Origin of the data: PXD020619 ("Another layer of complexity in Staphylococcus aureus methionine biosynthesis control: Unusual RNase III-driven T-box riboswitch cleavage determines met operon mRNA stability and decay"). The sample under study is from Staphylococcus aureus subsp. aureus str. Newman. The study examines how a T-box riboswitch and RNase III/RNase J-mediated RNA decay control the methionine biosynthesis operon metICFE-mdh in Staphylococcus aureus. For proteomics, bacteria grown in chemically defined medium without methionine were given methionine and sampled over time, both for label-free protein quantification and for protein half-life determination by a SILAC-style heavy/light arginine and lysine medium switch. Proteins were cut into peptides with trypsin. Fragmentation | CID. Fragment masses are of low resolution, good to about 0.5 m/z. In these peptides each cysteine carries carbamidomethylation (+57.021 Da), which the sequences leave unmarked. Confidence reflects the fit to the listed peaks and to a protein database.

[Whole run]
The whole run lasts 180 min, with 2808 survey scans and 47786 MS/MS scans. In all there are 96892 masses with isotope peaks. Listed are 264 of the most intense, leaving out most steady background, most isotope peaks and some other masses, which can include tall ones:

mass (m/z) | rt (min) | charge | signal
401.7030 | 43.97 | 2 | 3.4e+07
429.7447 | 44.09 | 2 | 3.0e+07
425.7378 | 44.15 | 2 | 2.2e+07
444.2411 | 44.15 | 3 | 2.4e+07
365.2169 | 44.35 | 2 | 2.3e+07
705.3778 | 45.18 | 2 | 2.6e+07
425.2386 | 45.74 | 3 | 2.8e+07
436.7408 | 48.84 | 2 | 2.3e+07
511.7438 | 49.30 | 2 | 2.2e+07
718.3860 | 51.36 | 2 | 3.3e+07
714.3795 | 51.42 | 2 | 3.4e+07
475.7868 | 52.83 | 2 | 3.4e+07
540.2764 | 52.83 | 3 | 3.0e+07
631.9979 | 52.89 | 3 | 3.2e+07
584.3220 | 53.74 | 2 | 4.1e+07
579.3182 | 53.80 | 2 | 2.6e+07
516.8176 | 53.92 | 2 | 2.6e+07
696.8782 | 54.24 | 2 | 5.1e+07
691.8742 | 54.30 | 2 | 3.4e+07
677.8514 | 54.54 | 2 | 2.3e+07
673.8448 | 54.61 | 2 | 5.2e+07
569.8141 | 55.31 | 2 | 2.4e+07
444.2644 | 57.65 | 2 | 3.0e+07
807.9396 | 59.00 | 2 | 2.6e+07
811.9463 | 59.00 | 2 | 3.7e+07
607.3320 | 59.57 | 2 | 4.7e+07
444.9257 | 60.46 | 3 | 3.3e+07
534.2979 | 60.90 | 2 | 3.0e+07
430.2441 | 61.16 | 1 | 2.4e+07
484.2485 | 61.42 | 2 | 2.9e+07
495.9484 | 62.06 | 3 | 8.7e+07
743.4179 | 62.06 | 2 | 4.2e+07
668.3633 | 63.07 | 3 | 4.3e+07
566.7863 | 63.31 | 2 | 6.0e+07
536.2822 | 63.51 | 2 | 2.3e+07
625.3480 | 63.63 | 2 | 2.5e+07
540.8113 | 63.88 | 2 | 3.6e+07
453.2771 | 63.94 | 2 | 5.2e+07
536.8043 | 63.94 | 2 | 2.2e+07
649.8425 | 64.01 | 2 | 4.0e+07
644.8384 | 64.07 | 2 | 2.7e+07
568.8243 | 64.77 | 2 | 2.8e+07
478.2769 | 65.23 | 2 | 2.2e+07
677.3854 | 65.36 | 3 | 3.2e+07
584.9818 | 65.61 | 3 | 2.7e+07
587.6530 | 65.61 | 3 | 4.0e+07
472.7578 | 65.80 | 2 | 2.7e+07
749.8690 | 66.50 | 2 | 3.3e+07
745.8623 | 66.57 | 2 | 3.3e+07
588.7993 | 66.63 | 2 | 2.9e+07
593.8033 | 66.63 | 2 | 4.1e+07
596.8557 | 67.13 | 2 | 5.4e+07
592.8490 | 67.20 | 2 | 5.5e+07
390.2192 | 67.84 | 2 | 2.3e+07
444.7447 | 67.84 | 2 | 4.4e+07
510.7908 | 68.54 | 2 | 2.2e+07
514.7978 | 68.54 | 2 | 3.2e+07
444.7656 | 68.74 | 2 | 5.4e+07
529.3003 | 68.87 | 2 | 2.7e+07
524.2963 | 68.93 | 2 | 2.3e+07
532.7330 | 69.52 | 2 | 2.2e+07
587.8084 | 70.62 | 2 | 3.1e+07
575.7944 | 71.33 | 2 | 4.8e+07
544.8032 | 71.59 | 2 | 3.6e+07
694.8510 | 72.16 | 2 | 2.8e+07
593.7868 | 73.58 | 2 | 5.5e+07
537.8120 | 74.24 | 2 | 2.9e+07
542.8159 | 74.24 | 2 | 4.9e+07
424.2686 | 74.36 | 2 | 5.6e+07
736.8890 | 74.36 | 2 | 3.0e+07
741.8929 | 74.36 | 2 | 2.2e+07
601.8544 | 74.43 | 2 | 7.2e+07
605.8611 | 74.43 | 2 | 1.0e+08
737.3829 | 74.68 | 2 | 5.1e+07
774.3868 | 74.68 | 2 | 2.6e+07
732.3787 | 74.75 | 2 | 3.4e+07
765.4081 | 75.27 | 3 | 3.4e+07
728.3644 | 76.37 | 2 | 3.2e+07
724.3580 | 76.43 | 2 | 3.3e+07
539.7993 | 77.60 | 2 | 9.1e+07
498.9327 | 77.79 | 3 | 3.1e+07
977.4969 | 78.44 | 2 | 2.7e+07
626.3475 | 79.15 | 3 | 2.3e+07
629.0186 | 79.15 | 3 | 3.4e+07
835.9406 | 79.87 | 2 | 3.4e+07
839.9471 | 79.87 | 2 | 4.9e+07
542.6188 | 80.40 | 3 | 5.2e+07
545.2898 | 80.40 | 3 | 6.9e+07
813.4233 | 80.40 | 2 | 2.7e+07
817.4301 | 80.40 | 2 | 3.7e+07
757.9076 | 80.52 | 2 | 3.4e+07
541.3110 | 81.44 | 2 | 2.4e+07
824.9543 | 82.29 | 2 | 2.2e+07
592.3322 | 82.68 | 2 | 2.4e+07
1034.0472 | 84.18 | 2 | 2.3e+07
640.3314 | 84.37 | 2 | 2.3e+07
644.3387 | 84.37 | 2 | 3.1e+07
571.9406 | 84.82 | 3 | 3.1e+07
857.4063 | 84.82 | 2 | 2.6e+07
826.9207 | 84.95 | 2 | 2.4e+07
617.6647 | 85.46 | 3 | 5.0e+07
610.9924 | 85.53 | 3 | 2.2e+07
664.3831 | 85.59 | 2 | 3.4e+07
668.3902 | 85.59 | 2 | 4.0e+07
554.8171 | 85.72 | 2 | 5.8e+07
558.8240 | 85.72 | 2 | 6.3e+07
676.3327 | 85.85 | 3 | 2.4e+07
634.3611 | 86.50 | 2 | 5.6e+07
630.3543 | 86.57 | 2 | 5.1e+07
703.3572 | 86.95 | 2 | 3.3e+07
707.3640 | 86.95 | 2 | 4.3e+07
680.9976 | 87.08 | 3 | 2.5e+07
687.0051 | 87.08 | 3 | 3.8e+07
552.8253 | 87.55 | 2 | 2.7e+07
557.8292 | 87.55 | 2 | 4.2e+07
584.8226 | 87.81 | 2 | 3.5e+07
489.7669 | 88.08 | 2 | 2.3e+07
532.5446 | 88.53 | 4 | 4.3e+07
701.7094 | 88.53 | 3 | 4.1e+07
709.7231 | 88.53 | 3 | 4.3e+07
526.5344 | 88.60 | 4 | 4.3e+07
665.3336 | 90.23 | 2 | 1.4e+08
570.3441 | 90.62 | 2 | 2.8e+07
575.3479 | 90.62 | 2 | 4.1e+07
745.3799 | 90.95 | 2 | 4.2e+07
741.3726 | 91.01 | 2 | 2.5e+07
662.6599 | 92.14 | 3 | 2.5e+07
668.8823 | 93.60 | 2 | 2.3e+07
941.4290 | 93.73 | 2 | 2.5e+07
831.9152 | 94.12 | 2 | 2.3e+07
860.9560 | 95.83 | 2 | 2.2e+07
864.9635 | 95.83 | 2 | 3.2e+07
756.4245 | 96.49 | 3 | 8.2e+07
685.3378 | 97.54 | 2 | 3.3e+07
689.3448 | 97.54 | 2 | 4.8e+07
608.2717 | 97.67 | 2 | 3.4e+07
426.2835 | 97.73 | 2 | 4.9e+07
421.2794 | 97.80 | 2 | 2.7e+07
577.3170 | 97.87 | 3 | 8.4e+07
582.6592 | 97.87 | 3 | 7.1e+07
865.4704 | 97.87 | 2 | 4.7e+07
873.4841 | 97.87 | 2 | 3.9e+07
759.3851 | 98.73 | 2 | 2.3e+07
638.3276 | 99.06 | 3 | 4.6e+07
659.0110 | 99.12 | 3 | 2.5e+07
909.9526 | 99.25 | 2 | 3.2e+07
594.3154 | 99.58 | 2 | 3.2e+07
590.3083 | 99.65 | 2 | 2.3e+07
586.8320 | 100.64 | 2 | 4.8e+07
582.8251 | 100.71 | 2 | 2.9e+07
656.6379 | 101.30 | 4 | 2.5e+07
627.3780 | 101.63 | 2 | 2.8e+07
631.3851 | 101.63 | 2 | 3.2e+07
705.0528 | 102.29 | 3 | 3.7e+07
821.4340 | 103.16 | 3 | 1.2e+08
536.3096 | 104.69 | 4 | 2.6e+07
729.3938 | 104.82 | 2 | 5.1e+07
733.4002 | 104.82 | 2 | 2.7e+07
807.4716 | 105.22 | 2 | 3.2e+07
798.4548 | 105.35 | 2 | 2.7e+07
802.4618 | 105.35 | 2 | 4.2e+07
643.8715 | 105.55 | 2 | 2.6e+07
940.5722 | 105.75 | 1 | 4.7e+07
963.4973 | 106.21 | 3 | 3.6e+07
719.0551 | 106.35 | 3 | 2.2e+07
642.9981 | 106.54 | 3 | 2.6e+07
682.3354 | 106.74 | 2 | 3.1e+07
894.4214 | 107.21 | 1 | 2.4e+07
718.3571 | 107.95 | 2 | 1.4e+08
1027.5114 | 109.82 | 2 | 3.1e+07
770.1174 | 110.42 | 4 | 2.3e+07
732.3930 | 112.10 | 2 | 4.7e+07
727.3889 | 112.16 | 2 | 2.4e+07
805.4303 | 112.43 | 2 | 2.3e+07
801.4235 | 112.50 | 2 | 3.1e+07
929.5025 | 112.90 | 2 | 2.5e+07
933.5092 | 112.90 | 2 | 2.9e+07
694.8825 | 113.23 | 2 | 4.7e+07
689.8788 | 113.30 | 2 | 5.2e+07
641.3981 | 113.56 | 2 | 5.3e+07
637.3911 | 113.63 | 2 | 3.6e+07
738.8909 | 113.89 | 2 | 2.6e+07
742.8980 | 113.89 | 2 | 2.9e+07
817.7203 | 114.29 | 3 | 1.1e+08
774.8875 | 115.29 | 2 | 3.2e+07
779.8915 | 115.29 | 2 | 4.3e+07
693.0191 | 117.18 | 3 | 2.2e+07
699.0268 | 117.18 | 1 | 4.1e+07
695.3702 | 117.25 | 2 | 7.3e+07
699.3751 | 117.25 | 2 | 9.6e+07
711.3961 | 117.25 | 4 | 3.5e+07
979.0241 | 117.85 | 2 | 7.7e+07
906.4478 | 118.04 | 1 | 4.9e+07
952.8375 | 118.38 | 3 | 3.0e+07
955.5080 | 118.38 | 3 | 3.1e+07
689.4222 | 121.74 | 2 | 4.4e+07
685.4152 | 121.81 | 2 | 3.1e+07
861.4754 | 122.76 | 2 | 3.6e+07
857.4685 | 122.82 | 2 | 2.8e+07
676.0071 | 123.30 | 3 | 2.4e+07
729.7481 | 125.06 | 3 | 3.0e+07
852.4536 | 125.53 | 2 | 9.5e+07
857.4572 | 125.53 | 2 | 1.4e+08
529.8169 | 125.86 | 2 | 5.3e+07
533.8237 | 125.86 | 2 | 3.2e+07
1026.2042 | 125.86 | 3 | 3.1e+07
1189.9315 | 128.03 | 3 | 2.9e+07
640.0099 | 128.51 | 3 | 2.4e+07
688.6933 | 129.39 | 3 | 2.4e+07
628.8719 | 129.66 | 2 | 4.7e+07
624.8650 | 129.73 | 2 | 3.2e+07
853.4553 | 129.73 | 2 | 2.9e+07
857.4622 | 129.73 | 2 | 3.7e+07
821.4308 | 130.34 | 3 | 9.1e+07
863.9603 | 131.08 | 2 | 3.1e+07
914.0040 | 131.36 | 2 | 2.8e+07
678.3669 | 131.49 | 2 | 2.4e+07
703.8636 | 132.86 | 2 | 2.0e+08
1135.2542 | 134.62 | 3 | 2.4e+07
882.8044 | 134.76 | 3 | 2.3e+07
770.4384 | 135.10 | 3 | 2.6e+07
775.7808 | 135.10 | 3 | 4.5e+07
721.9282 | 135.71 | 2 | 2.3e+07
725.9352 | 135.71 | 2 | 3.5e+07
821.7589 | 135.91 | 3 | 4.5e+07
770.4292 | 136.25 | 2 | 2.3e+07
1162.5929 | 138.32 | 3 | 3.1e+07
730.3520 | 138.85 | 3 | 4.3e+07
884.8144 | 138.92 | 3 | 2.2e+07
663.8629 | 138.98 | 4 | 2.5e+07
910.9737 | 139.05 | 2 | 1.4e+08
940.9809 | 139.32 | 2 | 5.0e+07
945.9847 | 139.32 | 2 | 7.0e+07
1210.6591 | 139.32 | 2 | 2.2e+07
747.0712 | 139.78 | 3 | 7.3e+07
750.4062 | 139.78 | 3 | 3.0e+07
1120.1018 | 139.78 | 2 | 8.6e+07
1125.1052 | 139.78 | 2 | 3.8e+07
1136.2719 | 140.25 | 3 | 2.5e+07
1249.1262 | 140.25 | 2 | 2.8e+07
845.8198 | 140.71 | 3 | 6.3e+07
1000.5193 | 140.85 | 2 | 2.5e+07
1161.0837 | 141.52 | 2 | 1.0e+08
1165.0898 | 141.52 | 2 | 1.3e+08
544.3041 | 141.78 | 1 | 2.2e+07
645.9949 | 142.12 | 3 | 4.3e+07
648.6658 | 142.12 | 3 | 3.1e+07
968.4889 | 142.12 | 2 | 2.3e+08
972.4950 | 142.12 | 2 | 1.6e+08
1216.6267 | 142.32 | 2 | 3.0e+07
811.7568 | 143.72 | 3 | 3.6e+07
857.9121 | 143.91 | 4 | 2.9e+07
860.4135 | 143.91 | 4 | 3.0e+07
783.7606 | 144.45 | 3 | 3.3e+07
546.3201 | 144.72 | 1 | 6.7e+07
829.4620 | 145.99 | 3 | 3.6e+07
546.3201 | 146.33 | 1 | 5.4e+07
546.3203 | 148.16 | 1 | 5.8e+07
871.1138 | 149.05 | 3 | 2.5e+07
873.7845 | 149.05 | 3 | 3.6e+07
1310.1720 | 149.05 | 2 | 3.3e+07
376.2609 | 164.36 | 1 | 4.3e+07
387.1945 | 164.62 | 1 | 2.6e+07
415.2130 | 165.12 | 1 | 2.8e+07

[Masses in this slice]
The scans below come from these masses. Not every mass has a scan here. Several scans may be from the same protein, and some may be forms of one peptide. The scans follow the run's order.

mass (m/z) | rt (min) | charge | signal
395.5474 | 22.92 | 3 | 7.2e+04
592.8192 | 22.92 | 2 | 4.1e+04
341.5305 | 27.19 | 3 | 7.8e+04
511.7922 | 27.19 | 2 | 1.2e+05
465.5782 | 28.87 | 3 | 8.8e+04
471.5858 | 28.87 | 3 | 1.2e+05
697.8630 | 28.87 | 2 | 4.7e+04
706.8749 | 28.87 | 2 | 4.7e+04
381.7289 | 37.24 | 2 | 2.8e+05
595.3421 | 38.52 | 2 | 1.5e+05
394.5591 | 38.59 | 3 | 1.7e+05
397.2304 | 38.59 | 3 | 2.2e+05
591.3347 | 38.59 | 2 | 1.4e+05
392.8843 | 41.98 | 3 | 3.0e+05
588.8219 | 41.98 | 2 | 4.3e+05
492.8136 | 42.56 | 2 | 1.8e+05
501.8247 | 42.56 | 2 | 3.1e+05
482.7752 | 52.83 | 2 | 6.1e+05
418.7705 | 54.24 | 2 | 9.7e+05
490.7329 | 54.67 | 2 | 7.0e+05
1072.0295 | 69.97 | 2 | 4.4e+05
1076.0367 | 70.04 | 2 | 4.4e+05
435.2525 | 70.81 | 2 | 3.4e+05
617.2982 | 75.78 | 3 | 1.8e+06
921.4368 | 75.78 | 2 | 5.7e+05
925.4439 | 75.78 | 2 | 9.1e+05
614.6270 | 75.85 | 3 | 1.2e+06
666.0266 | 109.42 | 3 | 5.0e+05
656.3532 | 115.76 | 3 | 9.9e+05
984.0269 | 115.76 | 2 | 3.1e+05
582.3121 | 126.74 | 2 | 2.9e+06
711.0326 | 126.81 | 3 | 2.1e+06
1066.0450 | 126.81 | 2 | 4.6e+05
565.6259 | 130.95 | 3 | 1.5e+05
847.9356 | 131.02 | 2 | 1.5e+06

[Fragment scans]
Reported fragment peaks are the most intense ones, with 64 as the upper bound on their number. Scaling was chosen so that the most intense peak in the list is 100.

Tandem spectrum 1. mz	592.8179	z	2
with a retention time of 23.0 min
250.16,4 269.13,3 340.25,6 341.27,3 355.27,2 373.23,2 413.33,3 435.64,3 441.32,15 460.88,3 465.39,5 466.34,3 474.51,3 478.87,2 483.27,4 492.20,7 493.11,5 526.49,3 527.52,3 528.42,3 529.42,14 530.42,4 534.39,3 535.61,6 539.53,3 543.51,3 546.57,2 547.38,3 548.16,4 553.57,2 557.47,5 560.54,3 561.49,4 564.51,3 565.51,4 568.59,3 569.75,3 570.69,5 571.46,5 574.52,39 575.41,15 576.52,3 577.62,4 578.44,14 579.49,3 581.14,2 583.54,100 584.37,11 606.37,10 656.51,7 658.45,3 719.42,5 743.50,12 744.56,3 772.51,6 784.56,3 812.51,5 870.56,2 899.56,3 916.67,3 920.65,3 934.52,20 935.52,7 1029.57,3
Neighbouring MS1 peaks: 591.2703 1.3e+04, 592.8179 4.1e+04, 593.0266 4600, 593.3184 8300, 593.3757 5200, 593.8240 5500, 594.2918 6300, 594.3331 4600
Annotated peaks:
355.27: y3-H2O
373.23: y3
413.33: b3
441.32: b8-H2O++
527.52: b4
529.42: y5
530.42: y5 isotope
583.54: p-H2O++
656.51: b5
658.45: y6
772.51: y7
812.51: b7
899.56: b8
920.65: y8-H2O
Assignment: VFR(+10)NEGVSTR(+10)
Probability: 99%
Source protein: Lysine--tRNA ligase (lysS, P67609)

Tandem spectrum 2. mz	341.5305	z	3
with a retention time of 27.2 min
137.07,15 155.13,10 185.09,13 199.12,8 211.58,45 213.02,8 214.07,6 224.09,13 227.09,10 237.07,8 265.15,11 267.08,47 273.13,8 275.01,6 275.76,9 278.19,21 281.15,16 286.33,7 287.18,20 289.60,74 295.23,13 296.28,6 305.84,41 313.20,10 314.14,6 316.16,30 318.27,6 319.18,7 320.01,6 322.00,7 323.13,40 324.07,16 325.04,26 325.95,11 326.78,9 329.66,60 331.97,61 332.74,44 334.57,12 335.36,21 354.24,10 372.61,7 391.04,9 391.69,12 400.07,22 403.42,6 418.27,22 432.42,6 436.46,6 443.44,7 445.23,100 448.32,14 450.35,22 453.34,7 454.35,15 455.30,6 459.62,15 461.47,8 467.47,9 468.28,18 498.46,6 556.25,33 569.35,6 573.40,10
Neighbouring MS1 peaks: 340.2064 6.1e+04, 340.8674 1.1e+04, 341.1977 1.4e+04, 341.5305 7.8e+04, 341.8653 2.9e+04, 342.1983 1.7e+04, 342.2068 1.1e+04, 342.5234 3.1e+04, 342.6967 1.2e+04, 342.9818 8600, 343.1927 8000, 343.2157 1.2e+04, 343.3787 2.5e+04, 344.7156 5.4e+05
Annotated peaks:
185.09: y1
224.09: b2
287.18: y4++
289.60: b5++
316.16: y2
319.18: b3-H2O
354.24: b6++
445.23: y3
450.35: b4
468.28: y7++
573.40: y4
Assignment: SK(+8)IIQEMR(+10)
Probability: 99%
Source protein: Lysine--tRNA ligase (lysS, P67609)

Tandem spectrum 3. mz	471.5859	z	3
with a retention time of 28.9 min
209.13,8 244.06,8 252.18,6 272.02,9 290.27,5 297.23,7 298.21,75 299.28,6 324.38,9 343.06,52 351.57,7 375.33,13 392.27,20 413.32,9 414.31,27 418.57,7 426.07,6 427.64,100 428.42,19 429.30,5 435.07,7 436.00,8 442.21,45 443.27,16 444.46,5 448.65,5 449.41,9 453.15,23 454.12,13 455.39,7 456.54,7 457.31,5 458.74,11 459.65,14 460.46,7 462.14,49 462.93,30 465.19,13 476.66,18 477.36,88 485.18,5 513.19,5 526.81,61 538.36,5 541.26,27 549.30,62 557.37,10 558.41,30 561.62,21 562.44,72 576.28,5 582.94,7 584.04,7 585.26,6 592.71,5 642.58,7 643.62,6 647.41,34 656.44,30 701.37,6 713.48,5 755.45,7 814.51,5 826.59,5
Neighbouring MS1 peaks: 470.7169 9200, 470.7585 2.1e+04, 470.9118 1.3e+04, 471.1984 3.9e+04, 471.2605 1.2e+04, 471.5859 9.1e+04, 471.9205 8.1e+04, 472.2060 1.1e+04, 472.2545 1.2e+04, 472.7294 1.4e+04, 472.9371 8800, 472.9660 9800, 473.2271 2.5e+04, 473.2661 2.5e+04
Annotated peaks:
272.02: b2-H2O
290.27: b2
298.21: y2
324.38: y5++
343.06: b3-H2O
392.27: y6++
413.32: y3
427.64: y7++
442.21: b4-H2O
443.27: b4-H2O isotope
477.36: y8++
526.81: y9++
541.26: b5-H2O
549.30: b10-H2O++
558.41: b10++
562.44: y10++
642.58: y11++
647.41: y5
Assignment: ECAVVAK(+8)PHDIR(+10)
Probability: 99%
Source protein: Putative long chain fatty acid-CoA ligase VraA (NWMN_2506, A0A0H3KAL4)

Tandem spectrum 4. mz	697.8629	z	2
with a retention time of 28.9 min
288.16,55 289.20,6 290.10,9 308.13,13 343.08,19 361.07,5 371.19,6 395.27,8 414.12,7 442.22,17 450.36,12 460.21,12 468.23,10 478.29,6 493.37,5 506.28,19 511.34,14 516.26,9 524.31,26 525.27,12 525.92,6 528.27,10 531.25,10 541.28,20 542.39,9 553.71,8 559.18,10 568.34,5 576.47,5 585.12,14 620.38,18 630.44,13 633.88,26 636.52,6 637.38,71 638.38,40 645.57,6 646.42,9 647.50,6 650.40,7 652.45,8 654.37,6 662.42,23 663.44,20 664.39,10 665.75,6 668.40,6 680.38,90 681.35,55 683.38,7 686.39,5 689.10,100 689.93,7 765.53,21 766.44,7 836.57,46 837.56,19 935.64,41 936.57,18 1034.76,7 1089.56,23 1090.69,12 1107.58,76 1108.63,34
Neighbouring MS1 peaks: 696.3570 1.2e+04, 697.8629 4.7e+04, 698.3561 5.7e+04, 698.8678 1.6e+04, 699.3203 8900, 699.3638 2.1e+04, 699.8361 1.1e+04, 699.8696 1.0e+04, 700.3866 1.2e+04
Annotated peaks:
288.16: y2
290.10: b2
343.08: b3-H2O
361.07: b3
442.22: b4-H2O
460.21: b4
531.25: a5
541.28: b5-H2O
542.39: b5-H2O isotope
559.18: b5
620.38: y5-NH3
630.44: b6
637.38: y5
689.10: p-H2O++
765.53: y6
766.44: y6 isotope
836.57: y7
837.56: y7 isotope
935.64: y8
936.57: y8 isotope
1034.76: y9
1089.56: b10-H2O
1090.69: b10-H2O isotope
1107.58: b10
1108.63: b10 isotope
Assignment: ECAVVAKPHDIR
Probability: 99%
Source protein: Putative long chain fatty acid-CoA ligase VraA (NWMN_2506, A0A0H3KAL4)

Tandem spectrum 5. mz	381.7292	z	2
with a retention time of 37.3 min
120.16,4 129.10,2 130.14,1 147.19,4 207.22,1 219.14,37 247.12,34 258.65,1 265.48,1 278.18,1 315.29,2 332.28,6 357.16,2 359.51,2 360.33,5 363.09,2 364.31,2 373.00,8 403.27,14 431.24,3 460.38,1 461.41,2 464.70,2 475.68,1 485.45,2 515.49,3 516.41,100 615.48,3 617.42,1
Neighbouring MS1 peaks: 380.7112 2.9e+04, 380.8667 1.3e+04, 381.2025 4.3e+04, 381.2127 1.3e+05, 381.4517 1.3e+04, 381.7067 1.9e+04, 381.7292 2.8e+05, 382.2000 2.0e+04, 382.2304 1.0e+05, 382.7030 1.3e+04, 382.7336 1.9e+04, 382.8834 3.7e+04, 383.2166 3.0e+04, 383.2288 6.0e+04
Annotated peaks:
147.19: y1
219.14: a2
247.12: b2
360.33: b3
373.00: p-H2O++
403.27: y4
431.24: b4
516.41: y5
615.48: y6
Assignment: FVIAGQK
Probability: 99%
Source protein: Putative long chain fatty acid-CoA ligase VraA (NWMN_2506, A0A0H3KAL4)

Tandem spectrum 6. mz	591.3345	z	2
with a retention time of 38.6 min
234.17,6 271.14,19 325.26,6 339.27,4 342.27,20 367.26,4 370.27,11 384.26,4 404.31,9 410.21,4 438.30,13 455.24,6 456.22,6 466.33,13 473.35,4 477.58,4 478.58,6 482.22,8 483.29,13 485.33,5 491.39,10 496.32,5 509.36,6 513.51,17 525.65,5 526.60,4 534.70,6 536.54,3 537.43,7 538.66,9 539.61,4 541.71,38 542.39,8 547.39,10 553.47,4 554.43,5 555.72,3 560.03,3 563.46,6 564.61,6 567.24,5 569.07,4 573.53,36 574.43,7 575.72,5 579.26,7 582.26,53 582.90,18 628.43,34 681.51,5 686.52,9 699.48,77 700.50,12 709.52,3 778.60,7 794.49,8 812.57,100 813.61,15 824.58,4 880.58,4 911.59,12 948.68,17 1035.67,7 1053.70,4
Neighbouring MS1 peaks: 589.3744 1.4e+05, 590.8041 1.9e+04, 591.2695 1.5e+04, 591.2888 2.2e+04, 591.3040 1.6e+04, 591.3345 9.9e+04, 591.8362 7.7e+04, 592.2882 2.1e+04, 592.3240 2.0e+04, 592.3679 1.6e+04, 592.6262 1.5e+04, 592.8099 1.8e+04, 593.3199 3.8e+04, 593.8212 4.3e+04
Annotated peaks:
234.17: y2
271.14: b3
342.27: a4
370.27: b4
404.31: y4
466.33: b5-NH3
483.29: b5
513.51: y10++
537.43: b6-NH3
541.71: y11++
554.43: b6
582.26: p-H2O++
628.43: y6
681.51: y7-H2O
699.48: y7
700.50: y7 isotope
778.60: b8
794.49: y8-H2O
812.57: y8
813.61: y8 isotope
911.59: y9
948.68: b10
1035.67: b11
Assignment: VGNVLASHGLSK
Probability: 99%
Source protein: Putative long chain fatty acid-CoA ligase VraA (NWMN_2506, A0A0H3KAL4)

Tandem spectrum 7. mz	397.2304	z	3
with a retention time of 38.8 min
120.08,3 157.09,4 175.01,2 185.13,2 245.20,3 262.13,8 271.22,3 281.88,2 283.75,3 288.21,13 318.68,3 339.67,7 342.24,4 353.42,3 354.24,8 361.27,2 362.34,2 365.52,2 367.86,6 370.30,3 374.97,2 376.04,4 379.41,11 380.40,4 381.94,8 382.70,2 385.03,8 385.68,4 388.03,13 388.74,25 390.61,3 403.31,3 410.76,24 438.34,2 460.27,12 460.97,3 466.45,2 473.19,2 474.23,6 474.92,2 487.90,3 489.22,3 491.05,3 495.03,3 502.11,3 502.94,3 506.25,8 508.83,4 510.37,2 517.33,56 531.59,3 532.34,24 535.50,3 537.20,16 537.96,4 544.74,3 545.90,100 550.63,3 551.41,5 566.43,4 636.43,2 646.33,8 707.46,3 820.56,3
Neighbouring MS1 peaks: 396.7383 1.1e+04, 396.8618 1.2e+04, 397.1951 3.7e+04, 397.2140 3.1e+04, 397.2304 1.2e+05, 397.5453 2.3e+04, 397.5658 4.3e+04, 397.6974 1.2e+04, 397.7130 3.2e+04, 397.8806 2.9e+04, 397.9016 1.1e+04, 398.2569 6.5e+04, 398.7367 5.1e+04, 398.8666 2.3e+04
Compared with scan 6, the neutral mass is about 8.01 Da heavier. Shared peaks include scan 6's b3 and b4. Shifted by that mass, divided by the ion's charge: scan 6's y6 to 636.43, y7 to 707.46, y8 to 820.56, y10++ to 517.33, y11++ to 545.90.
Annotated peaks:
157.09: b2
271.22: b3
354.24: y7++
370.30: b4
410.76: y8++
460.27: y9++
517.33: y10++
532.34: y5-NH3
545.90: y11++
636.43: y6
707.46: y7
820.56: y8
Assignment: VGNVLASHGLSK(+8)
Probability: 99%
Source protein: Putative long chain fatty acid-CoA ligase VraA (NWMN_2506, A0A0H3KAL4)

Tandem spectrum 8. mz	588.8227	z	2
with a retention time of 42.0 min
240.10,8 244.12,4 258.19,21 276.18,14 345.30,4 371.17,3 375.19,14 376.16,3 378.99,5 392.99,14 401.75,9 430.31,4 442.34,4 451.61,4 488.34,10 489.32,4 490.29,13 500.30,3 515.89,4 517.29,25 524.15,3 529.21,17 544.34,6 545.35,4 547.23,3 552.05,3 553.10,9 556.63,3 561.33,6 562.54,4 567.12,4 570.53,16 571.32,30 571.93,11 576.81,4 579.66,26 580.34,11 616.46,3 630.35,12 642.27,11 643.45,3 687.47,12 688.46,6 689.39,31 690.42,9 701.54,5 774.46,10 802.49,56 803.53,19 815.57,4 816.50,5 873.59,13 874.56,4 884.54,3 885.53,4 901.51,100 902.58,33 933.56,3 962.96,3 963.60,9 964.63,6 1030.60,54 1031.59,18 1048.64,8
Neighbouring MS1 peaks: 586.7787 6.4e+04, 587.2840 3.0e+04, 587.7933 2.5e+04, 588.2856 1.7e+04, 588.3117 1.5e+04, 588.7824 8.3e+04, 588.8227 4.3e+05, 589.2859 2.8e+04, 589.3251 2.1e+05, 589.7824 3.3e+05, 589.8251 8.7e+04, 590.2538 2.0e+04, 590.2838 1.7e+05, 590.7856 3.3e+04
Annotated peaks:
258.19: y2-H2O
276.18: y2
375.19: y3
376.16: y3 isotope
401.75: b7++
488.34: y4
489.32: y4 isotope
490.29: b4
544.34: b5-NH3
561.33: b5
616.46: y5
687.47: y6
688.46: y6 isotope
689.39: b6
690.42: b6 isotope
774.46: a7
802.49: b7
803.53: b7 isotope
816.50: y7
873.59: a8
884.54: b8-NH3
901.51: b8
902.58: b8 isotope
963.60: y8
964.63: y8 isotope
1030.60: b9
1031.59: b9 isotope
Assignment: GRFEAQLVEK
Probability: 99%
Source protein: Lysine--tRNA ligase (lysS, P67609)

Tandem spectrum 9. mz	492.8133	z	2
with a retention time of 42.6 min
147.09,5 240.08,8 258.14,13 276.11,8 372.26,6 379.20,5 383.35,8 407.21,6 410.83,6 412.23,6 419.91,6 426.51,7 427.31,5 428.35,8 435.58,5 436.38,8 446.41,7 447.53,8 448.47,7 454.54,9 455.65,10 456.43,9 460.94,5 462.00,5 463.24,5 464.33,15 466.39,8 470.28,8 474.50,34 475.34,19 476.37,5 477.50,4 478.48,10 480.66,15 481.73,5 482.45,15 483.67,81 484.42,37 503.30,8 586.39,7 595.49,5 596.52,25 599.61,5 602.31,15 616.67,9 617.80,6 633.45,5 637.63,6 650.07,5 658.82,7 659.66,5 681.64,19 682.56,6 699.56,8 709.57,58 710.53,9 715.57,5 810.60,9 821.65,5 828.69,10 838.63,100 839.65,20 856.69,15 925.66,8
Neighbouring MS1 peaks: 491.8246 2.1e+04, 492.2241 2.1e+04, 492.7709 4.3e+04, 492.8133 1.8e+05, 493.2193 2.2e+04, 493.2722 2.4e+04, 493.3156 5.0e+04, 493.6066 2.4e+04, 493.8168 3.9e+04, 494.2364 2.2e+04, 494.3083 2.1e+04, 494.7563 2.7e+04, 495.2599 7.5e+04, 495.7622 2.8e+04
Annotated peaks:
147.09: y1
258.14: y2-H2O
276.11: y2
372.26: y3-NH3
383.35: b3
428.35: y4-H2O
446.41: y4
482.45: b4
483.67: p-H2O++
503.30: y5
596.52: b6
602.31: y6
709.57: b7
710.53: b7 isotope
715.57: y7
810.60: y8-H2O or a8
821.65: b8-NH3
828.69: y8
838.63: b8
839.65: b8 isotope
Assignment: RLIVGGLEK
Probability: 99%
Source protein: Lysine--tRNA ligase (lysS, P67609)

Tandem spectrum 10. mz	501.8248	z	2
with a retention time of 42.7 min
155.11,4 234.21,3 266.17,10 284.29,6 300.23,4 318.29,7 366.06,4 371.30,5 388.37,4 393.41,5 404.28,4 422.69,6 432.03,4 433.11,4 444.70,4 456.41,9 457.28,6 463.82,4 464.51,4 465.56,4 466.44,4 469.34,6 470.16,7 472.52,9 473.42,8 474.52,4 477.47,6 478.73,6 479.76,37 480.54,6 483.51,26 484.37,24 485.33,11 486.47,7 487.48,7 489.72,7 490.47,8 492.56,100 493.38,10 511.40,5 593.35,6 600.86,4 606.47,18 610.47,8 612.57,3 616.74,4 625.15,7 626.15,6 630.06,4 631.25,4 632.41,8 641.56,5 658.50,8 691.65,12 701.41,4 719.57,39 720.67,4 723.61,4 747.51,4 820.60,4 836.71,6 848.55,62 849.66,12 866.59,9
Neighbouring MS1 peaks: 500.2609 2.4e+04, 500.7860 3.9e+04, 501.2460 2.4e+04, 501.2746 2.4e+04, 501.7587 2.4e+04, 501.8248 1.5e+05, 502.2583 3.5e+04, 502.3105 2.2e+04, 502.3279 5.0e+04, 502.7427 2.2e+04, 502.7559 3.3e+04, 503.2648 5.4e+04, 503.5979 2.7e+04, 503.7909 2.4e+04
Annotated peaks:
155.11: y1
266.17: y2-H2O or b5-H2O++
284.29: y2
393.41: b3
511.40: y5
606.47: b6
610.47: y6
719.57: b7
720.67: b7 isotope
723.61: y7
820.60: a8
848.55: b8
849.66: b8 isotope
Assignment: R(+10)LIVGGLEK(+8)
Probability: 99%
Source protein: Lysine--tRNA ligase (lysS, P67609)

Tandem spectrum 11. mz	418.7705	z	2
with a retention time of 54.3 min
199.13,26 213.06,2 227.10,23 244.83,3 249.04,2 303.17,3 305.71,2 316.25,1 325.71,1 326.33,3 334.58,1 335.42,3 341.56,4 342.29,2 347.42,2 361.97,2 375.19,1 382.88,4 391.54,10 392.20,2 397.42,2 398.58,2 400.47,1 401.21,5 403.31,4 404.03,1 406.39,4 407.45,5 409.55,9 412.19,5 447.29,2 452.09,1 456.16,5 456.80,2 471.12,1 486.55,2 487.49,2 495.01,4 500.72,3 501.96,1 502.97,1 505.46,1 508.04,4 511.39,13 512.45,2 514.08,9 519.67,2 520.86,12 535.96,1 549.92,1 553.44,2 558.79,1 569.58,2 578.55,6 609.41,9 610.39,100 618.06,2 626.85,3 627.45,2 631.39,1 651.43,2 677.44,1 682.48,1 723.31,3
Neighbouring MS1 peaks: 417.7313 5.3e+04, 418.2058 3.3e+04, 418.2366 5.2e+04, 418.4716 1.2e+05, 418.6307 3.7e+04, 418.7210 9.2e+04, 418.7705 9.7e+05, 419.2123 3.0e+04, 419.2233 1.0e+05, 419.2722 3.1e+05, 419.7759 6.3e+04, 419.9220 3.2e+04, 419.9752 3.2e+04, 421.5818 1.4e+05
Relative to scan 10, this peptide measures about 166.11 Da lighter. The peaks in common include scan 10's y5, y6 and y7. Moved by the same mass: scan 10's b3 to 227.10 (b2 here).
Annotated peaks:
199.13: a2
227.10: b2
326.33: b3
397.42: y3
409.55: p-H2O++
511.39: y5
512.45: y5 isotope
610.39: y6
723.31: y7
Assignment: LIVGGLEK(+8)
Probability: 99%
Source protein: Lysine--tRNA ligase (lysS, P67609)

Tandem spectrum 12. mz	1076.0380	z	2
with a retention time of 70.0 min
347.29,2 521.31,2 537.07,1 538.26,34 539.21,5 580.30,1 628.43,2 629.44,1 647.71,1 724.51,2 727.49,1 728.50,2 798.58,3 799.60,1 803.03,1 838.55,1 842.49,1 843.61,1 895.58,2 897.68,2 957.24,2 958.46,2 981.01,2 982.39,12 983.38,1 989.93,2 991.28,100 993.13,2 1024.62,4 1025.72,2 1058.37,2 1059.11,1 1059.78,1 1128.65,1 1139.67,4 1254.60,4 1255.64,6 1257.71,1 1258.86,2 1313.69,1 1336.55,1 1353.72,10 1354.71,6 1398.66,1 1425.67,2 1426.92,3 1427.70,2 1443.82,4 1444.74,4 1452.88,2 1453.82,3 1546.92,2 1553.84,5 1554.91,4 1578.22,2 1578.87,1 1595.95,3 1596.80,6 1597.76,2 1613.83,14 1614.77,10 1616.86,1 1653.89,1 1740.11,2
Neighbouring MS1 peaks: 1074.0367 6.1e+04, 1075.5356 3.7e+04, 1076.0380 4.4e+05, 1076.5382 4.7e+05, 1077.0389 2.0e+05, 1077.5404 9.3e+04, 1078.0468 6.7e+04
Annotated peaks:
538.26: y5
539.21: y5 isotope
798.58: b9
799.60: b9 isotope
982.39: y20-H2O++
991.28: y20++
1024.62: y10
1025.72: y10 isotope
1139.67: y11
1254.60: y12
1353.72: y13
1354.71: y13 isotope
1553.84: y15
1554.91: y15 isotope
1595.95: b17-H2O
1596.80: b17-NH3
1597.76: b17-NH3 isotope
1613.83: b17
1614.77: b17 isotope
1740.11: y17
Assignment: GIPGSSVTVVDDEGNSVPANTK(+8)
Probability: 99%
Source protein: Putative long chain fatty acid-CoA ligase VraA (NWMN_2506, A0A0H3KAL4)

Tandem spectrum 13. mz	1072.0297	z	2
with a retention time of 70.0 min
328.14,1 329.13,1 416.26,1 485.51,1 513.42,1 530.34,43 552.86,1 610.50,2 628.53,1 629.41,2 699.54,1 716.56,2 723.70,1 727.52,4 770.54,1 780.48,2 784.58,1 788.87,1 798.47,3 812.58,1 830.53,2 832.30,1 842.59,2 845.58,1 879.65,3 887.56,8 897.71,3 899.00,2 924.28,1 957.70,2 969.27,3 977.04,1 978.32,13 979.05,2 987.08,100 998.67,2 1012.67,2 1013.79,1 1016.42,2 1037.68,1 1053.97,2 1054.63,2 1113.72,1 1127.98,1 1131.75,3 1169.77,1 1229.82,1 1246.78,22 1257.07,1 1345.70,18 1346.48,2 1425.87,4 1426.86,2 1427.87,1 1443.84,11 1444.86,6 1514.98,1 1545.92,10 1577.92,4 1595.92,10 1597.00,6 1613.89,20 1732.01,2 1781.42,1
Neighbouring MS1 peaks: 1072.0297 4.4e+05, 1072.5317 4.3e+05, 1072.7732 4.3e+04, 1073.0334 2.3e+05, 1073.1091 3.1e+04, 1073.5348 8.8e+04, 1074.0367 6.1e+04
Relative to scan 12, the neutral mass is about 8.02 Da lighter. Shared peaks include that scan's b9 and b17. Shifted by that mass: scan 12's y5 to 530.34, y10 to 1016.42, y11 to 1131.75, y12 to 1246.78, y13 to 1345.70.
Annotated peaks:
530.34: y5
716.56: y7
798.47: b9
830.53: y8
879.65: b10-H2O
887.56: y9
897.71: b10
978.32: y20-H2O++
987.08: y20++
1016.42: y10
1131.75: y11
1246.78: y12
1345.70: y13
1545.92: y15
1595.92: b17-H2O
1613.89: b17
1732.01: y17
Assignment: GIPGSSVTVVDDEGNSVPANTK
Probability: 99%
Source protein: Putative long chain fatty acid-CoA ligase VraA (NWMN_2506, A0A0H3KAL4)

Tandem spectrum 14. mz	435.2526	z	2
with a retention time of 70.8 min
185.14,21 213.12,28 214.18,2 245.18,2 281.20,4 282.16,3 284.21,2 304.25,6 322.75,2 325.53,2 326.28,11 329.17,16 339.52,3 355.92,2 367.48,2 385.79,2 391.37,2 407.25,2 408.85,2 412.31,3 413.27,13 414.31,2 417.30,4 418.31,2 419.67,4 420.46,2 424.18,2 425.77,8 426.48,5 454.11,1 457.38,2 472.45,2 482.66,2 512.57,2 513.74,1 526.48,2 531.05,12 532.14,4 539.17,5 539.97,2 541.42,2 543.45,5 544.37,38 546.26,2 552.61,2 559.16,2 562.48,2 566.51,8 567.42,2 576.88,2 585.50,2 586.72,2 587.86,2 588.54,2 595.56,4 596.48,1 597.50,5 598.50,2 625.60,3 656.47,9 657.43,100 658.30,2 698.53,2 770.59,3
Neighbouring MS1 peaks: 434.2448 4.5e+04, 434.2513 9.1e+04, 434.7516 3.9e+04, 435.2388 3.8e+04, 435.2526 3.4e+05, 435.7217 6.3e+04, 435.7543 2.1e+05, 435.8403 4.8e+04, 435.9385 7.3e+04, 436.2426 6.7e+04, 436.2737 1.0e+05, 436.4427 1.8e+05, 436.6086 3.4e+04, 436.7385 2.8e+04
Annotated peaks:
185.14: y1
213.12: b2
326.28: b3
329.17: y5++
413.27: y3
414.31: y3 isotope
457.38: b4
544.37: y4
657.43: y5
658.30: y5 isotope
770.59: y6
Assignment: VLIMMPR(+10)
Probability: 99%
Source protein: Putative long chain fatty acid-CoA ligase VraA (NWMN_2506, A0A0H3KAL4)

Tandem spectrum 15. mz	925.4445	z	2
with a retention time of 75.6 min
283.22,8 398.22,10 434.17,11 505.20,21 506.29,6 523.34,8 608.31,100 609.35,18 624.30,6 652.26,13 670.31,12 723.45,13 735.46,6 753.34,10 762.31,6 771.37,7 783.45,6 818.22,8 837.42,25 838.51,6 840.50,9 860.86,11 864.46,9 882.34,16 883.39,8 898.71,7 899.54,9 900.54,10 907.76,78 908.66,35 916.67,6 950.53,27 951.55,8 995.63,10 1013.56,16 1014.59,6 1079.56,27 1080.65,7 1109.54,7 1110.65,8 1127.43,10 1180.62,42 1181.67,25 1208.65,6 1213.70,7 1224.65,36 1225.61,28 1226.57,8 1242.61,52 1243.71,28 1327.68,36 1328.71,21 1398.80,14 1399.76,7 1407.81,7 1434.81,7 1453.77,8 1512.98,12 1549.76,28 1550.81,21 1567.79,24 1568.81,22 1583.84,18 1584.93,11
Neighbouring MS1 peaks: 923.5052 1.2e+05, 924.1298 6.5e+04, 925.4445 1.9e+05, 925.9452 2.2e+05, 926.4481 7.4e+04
Annotated peaks:
283.22: y2
398.22: y3
434.17: b4-H2O
505.20: b5-H2O
523.34: b5
608.31: y5
609.35: y5 isotope
652.26: b6-H2O
670.31: b6
723.45: y6
753.34: b7-H2O
771.37: b7
783.45: y14-H2O++
837.42: y7
838.51: y7 isotope
860.86: y15++
882.34: b8-H2O
900.54: b8
916.67: p-H2O++
950.53: y8
951.55: y8 isotope
1013.56: b9
1014.59: b9 isotope
1079.56: y9
1080.65: y9 isotope
1109.54: b10-H2O
1127.43: b10
1180.62: y10
1181.67: y10 isotope
1224.65: b11-H2O
1225.61: b11-H2O isotope
1242.61: b11
1243.71: b11 isotope
1327.68: y11
1328.71: y11 isotope
1398.80: y12
1399.76: y12 isotope
1434.81: b13-H2O
1549.76: b14-H2O
1550.81: b14-H2O isotope
1567.79: b14
1568.81: b14 isotope
1583.84: y14
1584.93: y14 isotope
Assignment: EHANAFTELNDPIDQK(+8)
Probability: 99%
Source protein: Lysine--tRNA ligase (lysS, P67609)

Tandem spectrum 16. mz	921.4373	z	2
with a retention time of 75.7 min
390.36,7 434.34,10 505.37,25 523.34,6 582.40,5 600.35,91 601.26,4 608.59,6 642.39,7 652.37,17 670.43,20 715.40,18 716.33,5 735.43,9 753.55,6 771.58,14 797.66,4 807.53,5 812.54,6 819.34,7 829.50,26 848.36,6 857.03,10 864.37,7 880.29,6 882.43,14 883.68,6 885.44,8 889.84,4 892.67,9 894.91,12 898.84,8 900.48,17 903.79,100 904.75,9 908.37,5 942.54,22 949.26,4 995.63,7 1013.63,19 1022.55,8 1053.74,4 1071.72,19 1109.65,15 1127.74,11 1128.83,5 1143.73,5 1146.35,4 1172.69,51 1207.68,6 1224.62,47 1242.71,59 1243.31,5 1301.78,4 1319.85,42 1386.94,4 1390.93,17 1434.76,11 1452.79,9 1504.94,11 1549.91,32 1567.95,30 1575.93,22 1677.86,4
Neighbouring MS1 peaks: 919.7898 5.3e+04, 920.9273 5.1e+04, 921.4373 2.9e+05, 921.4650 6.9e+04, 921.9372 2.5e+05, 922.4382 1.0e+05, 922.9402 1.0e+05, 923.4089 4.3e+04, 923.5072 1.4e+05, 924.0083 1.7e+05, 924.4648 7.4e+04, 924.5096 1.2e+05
Against scan 15, this peptide measures about 8.01 Da lighter. Shared peaks include scan 15's b5, b6, b7, b8, b9, b10, b11 and b14. Shifted by that mass: that scan's y3 to 390.36, y5 to 600.35, y6 to 715.40, y7 to 829.50, y8 to 942.54.
Annotated peaks:
390.36: y3
434.34: b4-H2O
505.37: b5-H2O
523.34: b5
582.40: y5-H2O
600.35: y5
601.26: y5 isotope
642.39: a6
652.37: b6-H2O
670.43: b6
715.40: y6
716.33: y6 isotope
753.55: b7-H2O
771.58: b7
812.54: y7-NH3
829.50: y7
857.03: y15++
882.43: b8-H2O
883.68: b8-NH3
900.48: b8
942.54: y8
995.63: b9-H2O
1013.63: b9
1053.74: y9-H2O
1071.72: y9
1109.65: b10-H2O
1127.74: b10
1128.83: b10 isotope
1172.69: y10
1224.62: b11-H2O
1242.71: b11
1301.78: y11-H2O
1319.85: y11
1390.93: y12
1434.76: b13-H2O
1452.79: b13
1504.94: y13
1549.91: b14-H2O
1567.95: b14
1575.93: y14
1677.86: b15-H2O
Assignment: EHANAFTELNDPIDQK
Probability: 99%
Source protein: Lysine--tRNA ligase (lysS, P67609)

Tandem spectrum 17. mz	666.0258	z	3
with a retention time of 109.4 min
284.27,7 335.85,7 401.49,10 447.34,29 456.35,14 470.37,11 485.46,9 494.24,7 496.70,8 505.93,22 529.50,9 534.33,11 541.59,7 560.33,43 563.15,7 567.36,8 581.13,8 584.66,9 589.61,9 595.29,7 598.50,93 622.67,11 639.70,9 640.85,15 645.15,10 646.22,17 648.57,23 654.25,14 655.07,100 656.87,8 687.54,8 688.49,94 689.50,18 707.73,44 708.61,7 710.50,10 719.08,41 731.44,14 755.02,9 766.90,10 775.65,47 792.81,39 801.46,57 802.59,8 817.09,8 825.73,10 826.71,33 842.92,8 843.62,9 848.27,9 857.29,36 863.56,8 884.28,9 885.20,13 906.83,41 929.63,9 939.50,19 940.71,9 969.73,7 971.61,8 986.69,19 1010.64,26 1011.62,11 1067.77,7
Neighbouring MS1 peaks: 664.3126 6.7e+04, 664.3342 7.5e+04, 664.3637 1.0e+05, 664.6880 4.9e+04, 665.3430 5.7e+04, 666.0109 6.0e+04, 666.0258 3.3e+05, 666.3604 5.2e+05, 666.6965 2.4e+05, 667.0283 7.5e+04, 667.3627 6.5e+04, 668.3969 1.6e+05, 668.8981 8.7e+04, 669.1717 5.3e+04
Annotated peaks:
284.27: y2
401.49: y6++
447.34: y3
470.37: b9++
505.93: b10++
529.50: y9++
534.33: b11++
560.33: y4
589.61: b12-H2O++
598.50: b12++
655.07: b13++
688.49: y5
689.50: y5 isotope
707.73: y12++
719.08: b14++
775.65: b15++
801.46: y6
802.59: y6 isotope
825.73: y14++
826.71: b8
857.29: b16++
906.83: b17++
929.63: y7
939.50: b9
969.73: y8-NH3
986.69: y8
1010.64: b10
1011.62: b10 isotope
1067.77: b11
Assignment: AGFAHVQDLAGQIQIYVR(+10)
Probability: 99%
Source protein: Lysine--tRNA ligase (lysS, P67609)

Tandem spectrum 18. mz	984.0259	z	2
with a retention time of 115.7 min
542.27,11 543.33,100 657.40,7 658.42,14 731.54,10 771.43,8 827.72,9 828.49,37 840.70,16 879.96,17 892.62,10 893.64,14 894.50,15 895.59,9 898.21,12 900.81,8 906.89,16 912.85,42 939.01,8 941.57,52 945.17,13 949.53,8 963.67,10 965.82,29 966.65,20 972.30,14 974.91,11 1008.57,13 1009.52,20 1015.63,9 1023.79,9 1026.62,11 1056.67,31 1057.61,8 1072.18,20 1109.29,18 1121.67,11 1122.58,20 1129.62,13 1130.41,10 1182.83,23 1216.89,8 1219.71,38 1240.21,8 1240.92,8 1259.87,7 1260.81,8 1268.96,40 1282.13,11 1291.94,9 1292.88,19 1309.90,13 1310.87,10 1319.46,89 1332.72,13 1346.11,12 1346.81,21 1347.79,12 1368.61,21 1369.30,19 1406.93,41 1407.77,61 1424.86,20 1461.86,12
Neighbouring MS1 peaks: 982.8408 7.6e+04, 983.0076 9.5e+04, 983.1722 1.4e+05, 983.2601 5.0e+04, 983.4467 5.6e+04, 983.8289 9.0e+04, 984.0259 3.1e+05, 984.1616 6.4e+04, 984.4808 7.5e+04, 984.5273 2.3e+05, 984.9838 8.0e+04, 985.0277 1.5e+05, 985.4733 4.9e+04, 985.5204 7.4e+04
Annotated peaks:
543.33: y5
658.42: y6
731.54: b6-NH3 or y13++
771.43: y7
828.49: y8
893.64: b7-H2O
894.50: b7-NH3
895.59: b7-NH3 isotope
941.57: y9
1008.57: b8-H2O
1009.52: b8-NH3
1026.62: b8
1056.67: y10
1057.61: y10 isotope
1121.67: b9-H2O
1122.58: b9-NH3
1219.71: y11
1309.90: b11
1310.87: b11 isotope
1332.72: y12
1407.77: b12-NH3
1424.86: b12
1461.86: y13
Assignment: QK(+8)LQELYDLGIDPFGSK(+8)
Probability: 99%
Source protein: Lysine--tRNA ligase (lysS, P67609)

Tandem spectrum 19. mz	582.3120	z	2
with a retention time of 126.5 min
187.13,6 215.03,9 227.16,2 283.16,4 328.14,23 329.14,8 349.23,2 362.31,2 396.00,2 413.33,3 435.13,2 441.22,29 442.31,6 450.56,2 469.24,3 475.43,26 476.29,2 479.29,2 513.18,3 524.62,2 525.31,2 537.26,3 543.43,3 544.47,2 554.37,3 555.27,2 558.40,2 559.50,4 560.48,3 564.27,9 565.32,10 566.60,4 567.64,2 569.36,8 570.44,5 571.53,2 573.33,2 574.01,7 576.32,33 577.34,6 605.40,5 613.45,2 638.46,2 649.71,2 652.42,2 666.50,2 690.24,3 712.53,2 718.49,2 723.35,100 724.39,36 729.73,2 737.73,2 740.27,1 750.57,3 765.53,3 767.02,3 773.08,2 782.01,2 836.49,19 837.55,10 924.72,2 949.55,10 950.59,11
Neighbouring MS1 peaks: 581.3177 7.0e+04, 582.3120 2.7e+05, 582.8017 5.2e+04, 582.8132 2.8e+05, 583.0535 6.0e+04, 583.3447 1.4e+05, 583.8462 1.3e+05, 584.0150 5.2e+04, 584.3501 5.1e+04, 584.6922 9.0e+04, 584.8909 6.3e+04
Annotated peaks:
187.13: a2
215.03: b2
328.14: b3
362.31: y5++
413.33: a4
441.22: b4
442.31: b4 isotope
475.43: y7++
576.32: y4
577.34: y4 isotope
723.35: y5
724.39: y5 isotope
836.49: y6
837.55: y6 isotope
949.55: y7
Assignment: DVLLFPYMR(+10)
Probability: 99%
Source protein: Lysine--tRNA ligase (lysS, P67609)

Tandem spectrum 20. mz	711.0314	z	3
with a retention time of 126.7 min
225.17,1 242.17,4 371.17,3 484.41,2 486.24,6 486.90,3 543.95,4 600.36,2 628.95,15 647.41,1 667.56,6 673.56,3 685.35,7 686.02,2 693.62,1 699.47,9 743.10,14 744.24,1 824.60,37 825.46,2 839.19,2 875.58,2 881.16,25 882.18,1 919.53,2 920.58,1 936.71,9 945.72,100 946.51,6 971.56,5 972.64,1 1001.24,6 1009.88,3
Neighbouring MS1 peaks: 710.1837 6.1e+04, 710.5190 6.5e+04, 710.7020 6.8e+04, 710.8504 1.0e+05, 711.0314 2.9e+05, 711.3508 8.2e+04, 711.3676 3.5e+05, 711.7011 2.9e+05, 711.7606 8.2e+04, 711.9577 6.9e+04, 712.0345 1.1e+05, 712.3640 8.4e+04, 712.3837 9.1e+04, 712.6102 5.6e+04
Annotated peaks:
242.17: b2
371.17: b3
484.41: b4
486.24: y8++
543.95: y9++
600.36: y10++
628.95: y11++
647.41: b5
673.56: y17+++
685.35: y12++
743.10: y13++
824.60: y14++
881.16: y15++
936.71: y16-H2O++
945.72: y16++
971.56: y8
972.64: y8 isotope
1009.88: y17++
Assignment: LQELYDLGIDPFGSK(+8)FDR(+10)
Probability: 99%
Source protein: Lysine--tRNA ligase (lysS, P67609)

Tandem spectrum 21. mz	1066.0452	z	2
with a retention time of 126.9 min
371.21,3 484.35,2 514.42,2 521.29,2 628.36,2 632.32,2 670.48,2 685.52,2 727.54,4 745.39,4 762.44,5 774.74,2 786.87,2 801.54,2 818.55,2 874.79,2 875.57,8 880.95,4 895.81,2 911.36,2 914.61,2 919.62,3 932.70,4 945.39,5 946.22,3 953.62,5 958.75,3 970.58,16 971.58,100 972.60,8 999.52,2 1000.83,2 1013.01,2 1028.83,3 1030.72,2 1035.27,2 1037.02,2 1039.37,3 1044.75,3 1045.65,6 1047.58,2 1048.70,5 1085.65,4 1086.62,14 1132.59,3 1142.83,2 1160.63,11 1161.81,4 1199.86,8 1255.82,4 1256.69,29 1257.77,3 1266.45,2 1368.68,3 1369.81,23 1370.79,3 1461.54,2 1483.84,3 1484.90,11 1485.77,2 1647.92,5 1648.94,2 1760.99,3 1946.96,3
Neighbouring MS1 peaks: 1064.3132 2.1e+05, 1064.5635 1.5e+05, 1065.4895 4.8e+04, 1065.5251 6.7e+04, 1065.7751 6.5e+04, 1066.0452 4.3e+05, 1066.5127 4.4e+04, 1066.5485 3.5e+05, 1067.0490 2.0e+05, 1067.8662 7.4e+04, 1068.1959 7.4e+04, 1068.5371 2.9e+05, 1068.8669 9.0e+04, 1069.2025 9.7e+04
Same neutral mass as scan 20, in a different charge state and at about the same time. Recurring here: that scan's b3, b4, y8, y12++ and y15++.
Annotated peaks:
371.21: b3
484.35: b4
670.48: y5
685.52: y12++
727.54: y6
745.39: b6-NH3
762.44: b6
875.57: b7
880.95: y15++
914.61: b8-H2O
932.70: b8
953.62: y8-H2O
971.58: y8
972.60: y8 isotope
1045.65: b9
1086.62: y9
1132.59: a10
1160.63: b10
1161.81: b10 isotope
1199.86: y10
1256.69: y11
1257.77: b11
1369.81: y12
1370.79: y12 isotope
1484.90: y13
1485.77: y13 isotope
1647.92: y14
1648.94: y14 isotope
1760.99: y15
1946.96: b17
Assignment: LQELYDLGIDPFGSK(+8)FDR(+10)
Probability: 99%
Source protein: Lysine--tRNA ligase (lysS, P67609)

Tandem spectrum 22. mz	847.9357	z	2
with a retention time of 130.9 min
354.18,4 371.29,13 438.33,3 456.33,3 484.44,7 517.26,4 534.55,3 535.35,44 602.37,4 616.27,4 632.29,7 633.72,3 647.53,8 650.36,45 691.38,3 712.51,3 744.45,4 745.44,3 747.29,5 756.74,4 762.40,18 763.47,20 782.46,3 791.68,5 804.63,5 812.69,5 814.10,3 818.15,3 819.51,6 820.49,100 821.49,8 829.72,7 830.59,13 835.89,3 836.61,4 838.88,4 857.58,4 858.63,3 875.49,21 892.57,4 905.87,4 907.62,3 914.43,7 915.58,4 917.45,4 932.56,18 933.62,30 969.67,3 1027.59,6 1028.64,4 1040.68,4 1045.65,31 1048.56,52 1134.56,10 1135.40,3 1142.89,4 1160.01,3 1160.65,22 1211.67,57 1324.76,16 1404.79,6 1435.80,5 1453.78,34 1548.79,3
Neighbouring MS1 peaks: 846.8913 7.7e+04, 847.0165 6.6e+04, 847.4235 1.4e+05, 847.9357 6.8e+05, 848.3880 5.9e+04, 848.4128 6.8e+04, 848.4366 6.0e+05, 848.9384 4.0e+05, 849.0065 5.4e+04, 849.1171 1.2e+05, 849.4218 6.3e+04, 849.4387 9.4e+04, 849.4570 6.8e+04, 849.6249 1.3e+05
Relative to scan 20, the neutral mass is about 436.22 Da lighter. The peaks in common include that scan's b3, b4 and b5. Shifted by that mass: that scan's y8 to 535.35 (y5 here).
Annotated peaks:
354.18: b3-NH3
371.29: b3
438.33: y4
456.33: a4
484.44: b4
517.26: y5-H2O
535.35: y5
632.29: y6-H2O
647.53: b5
650.36: y6
744.45: b6-H2O
762.40: b6
763.47: y7
820.49: y8
821.49: y8 isotope
857.58: b7-H2O
875.49: b7
932.56: b8
933.62: y9
1027.59: b9-H2O
1045.65: b9
1048.56: y10
1160.65: b10
1211.67: y11
1324.76: y12
1404.79: b12
1435.80: y13-H2O
1453.78: y13
1548.79: b14
Assignment: LQELYDLGIDPFGSK
Probability: 99%
Source protein: Lysine--tRNA ligase (lysS, P67609)

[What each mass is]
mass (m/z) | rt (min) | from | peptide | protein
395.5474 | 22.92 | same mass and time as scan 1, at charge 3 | VFR(+10)NEGVSTR(+10) | lysS
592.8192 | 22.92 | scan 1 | VFR(+10)NEGVSTR(+10) | lysS
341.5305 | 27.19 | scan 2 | SK(+8)IIQEMR(+10) | lysS
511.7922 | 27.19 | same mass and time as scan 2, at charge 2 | SK(+8)IIQEMR(+10) | lysS
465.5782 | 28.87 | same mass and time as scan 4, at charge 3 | ECAVVAKPHDIR | Putative long chain fatty acid-CoA ligase VraA (A0A0H3KAL4)
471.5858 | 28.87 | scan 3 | ECAVVAK(+8)PHDIR(+10) | Putative long chain fatty acid-CoA ligase VraA (A0A0H3KAL4)
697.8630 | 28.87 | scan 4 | ECAVVAKPHDIR | Putative long chain fatty acid-CoA ligase VraA (A0A0H3KAL4)
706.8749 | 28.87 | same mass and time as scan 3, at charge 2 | ECAVVAK(+8)PHDIR(+10) | Putative long chain fatty acid-CoA ligase VraA (A0A0H3KAL4)
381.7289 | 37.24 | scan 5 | FVIAGQK | Putative long chain fatty acid-CoA ligase VraA (A0A0H3KAL4)
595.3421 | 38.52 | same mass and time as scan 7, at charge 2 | VGNVLASHGLSK(+8) | Putative long chain fatty acid-CoA ligase VraA (A0A0H3KAL4)
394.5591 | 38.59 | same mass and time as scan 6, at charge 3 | VGNVLASHGLSK | Putative long chain fatty acid-CoA ligase VraA (A0A0H3KAL4)
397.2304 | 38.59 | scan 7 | VGNVLASHGLSK(+8) | Putative long chain fatty acid-CoA ligase VraA (A0A0H3KAL4)
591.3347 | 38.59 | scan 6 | VGNVLASHGLSK | Putative long chain fatty acid-CoA ligase VraA (A0A0H3KAL4)
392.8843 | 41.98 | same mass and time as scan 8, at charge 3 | GRFEAQLVEK | lysS
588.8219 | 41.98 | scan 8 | GRFEAQLVEK | lysS
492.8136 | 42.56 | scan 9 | RLIVGGLEK | lysS
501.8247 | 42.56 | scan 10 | R(+10)LIVGGLEK(+8) | lysS
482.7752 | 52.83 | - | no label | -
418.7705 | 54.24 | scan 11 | LIVGGLEK(+8) | lysS
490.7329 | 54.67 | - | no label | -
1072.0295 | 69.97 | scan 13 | GIPGSSVTVVDDEGNSVPANTK | Putative long chain fatty acid-CoA ligase VraA (A0A0H3KAL4)
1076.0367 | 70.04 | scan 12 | GIPGSSVTVVDDEGNSVPANTK(+8) | Putative long chain fatty acid-CoA ligase VraA (A0A0H3KAL4)
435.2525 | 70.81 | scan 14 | VLIMMPR(+10) | Putative long chain fatty acid-CoA ligase VraA (A0A0H3KAL4)
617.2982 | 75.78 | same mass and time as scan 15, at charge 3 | EHANAFTELNDPIDQK(+8) | lysS
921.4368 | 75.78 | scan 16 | EHANAFTELNDPIDQK | lysS
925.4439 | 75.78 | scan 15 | EHANAFTELNDPIDQK(+8) | lysS
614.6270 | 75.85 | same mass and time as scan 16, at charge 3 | EHANAFTELNDPIDQK | lysS
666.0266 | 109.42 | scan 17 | AGFAHVQDLAGQIQIYVR(+10) | lysS
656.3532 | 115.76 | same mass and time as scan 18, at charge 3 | QK(+8)LQELYDLGIDPFGSK(+8) | lysS
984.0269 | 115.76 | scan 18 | QK(+8)LQELYDLGIDPFGSK(+8) | lysS
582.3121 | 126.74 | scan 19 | DVLLFPYMR(+10) | lysS
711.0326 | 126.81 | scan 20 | LQELYDLGIDPFGSK(+8)FDR(+10) | lysS
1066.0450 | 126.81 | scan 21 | LQELYDLGIDPFGSK(+8)FDR(+10) | lysS
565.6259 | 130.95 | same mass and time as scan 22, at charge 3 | LQELYDLGIDPFGSK | lysS
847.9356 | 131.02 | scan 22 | LQELYDLGIDPFGSK | lysS

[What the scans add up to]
- Scans 1, 2, 8, 9, 10, 11, 15, 16, 17, 18, 19, 20, 21 and 22: 11 peptides of Lysine--tRNA ligase (lysS, P67609). These scans cover residues 14-33, 76-93, 180-187, 238-246, 253-262, 413-438 and 485-493 of its 495 residues.
- Scans 3, 4, 5, 6, 7, 12, 13 and 14: 5 peptides of Putative long chain fatty acid-CoA ligase VraA (NWMN_2506, A0A0H3KAL4). These scans cover residues 61-72, 76-82, 146-152, 351-372 and 452-463 of its 539 residues.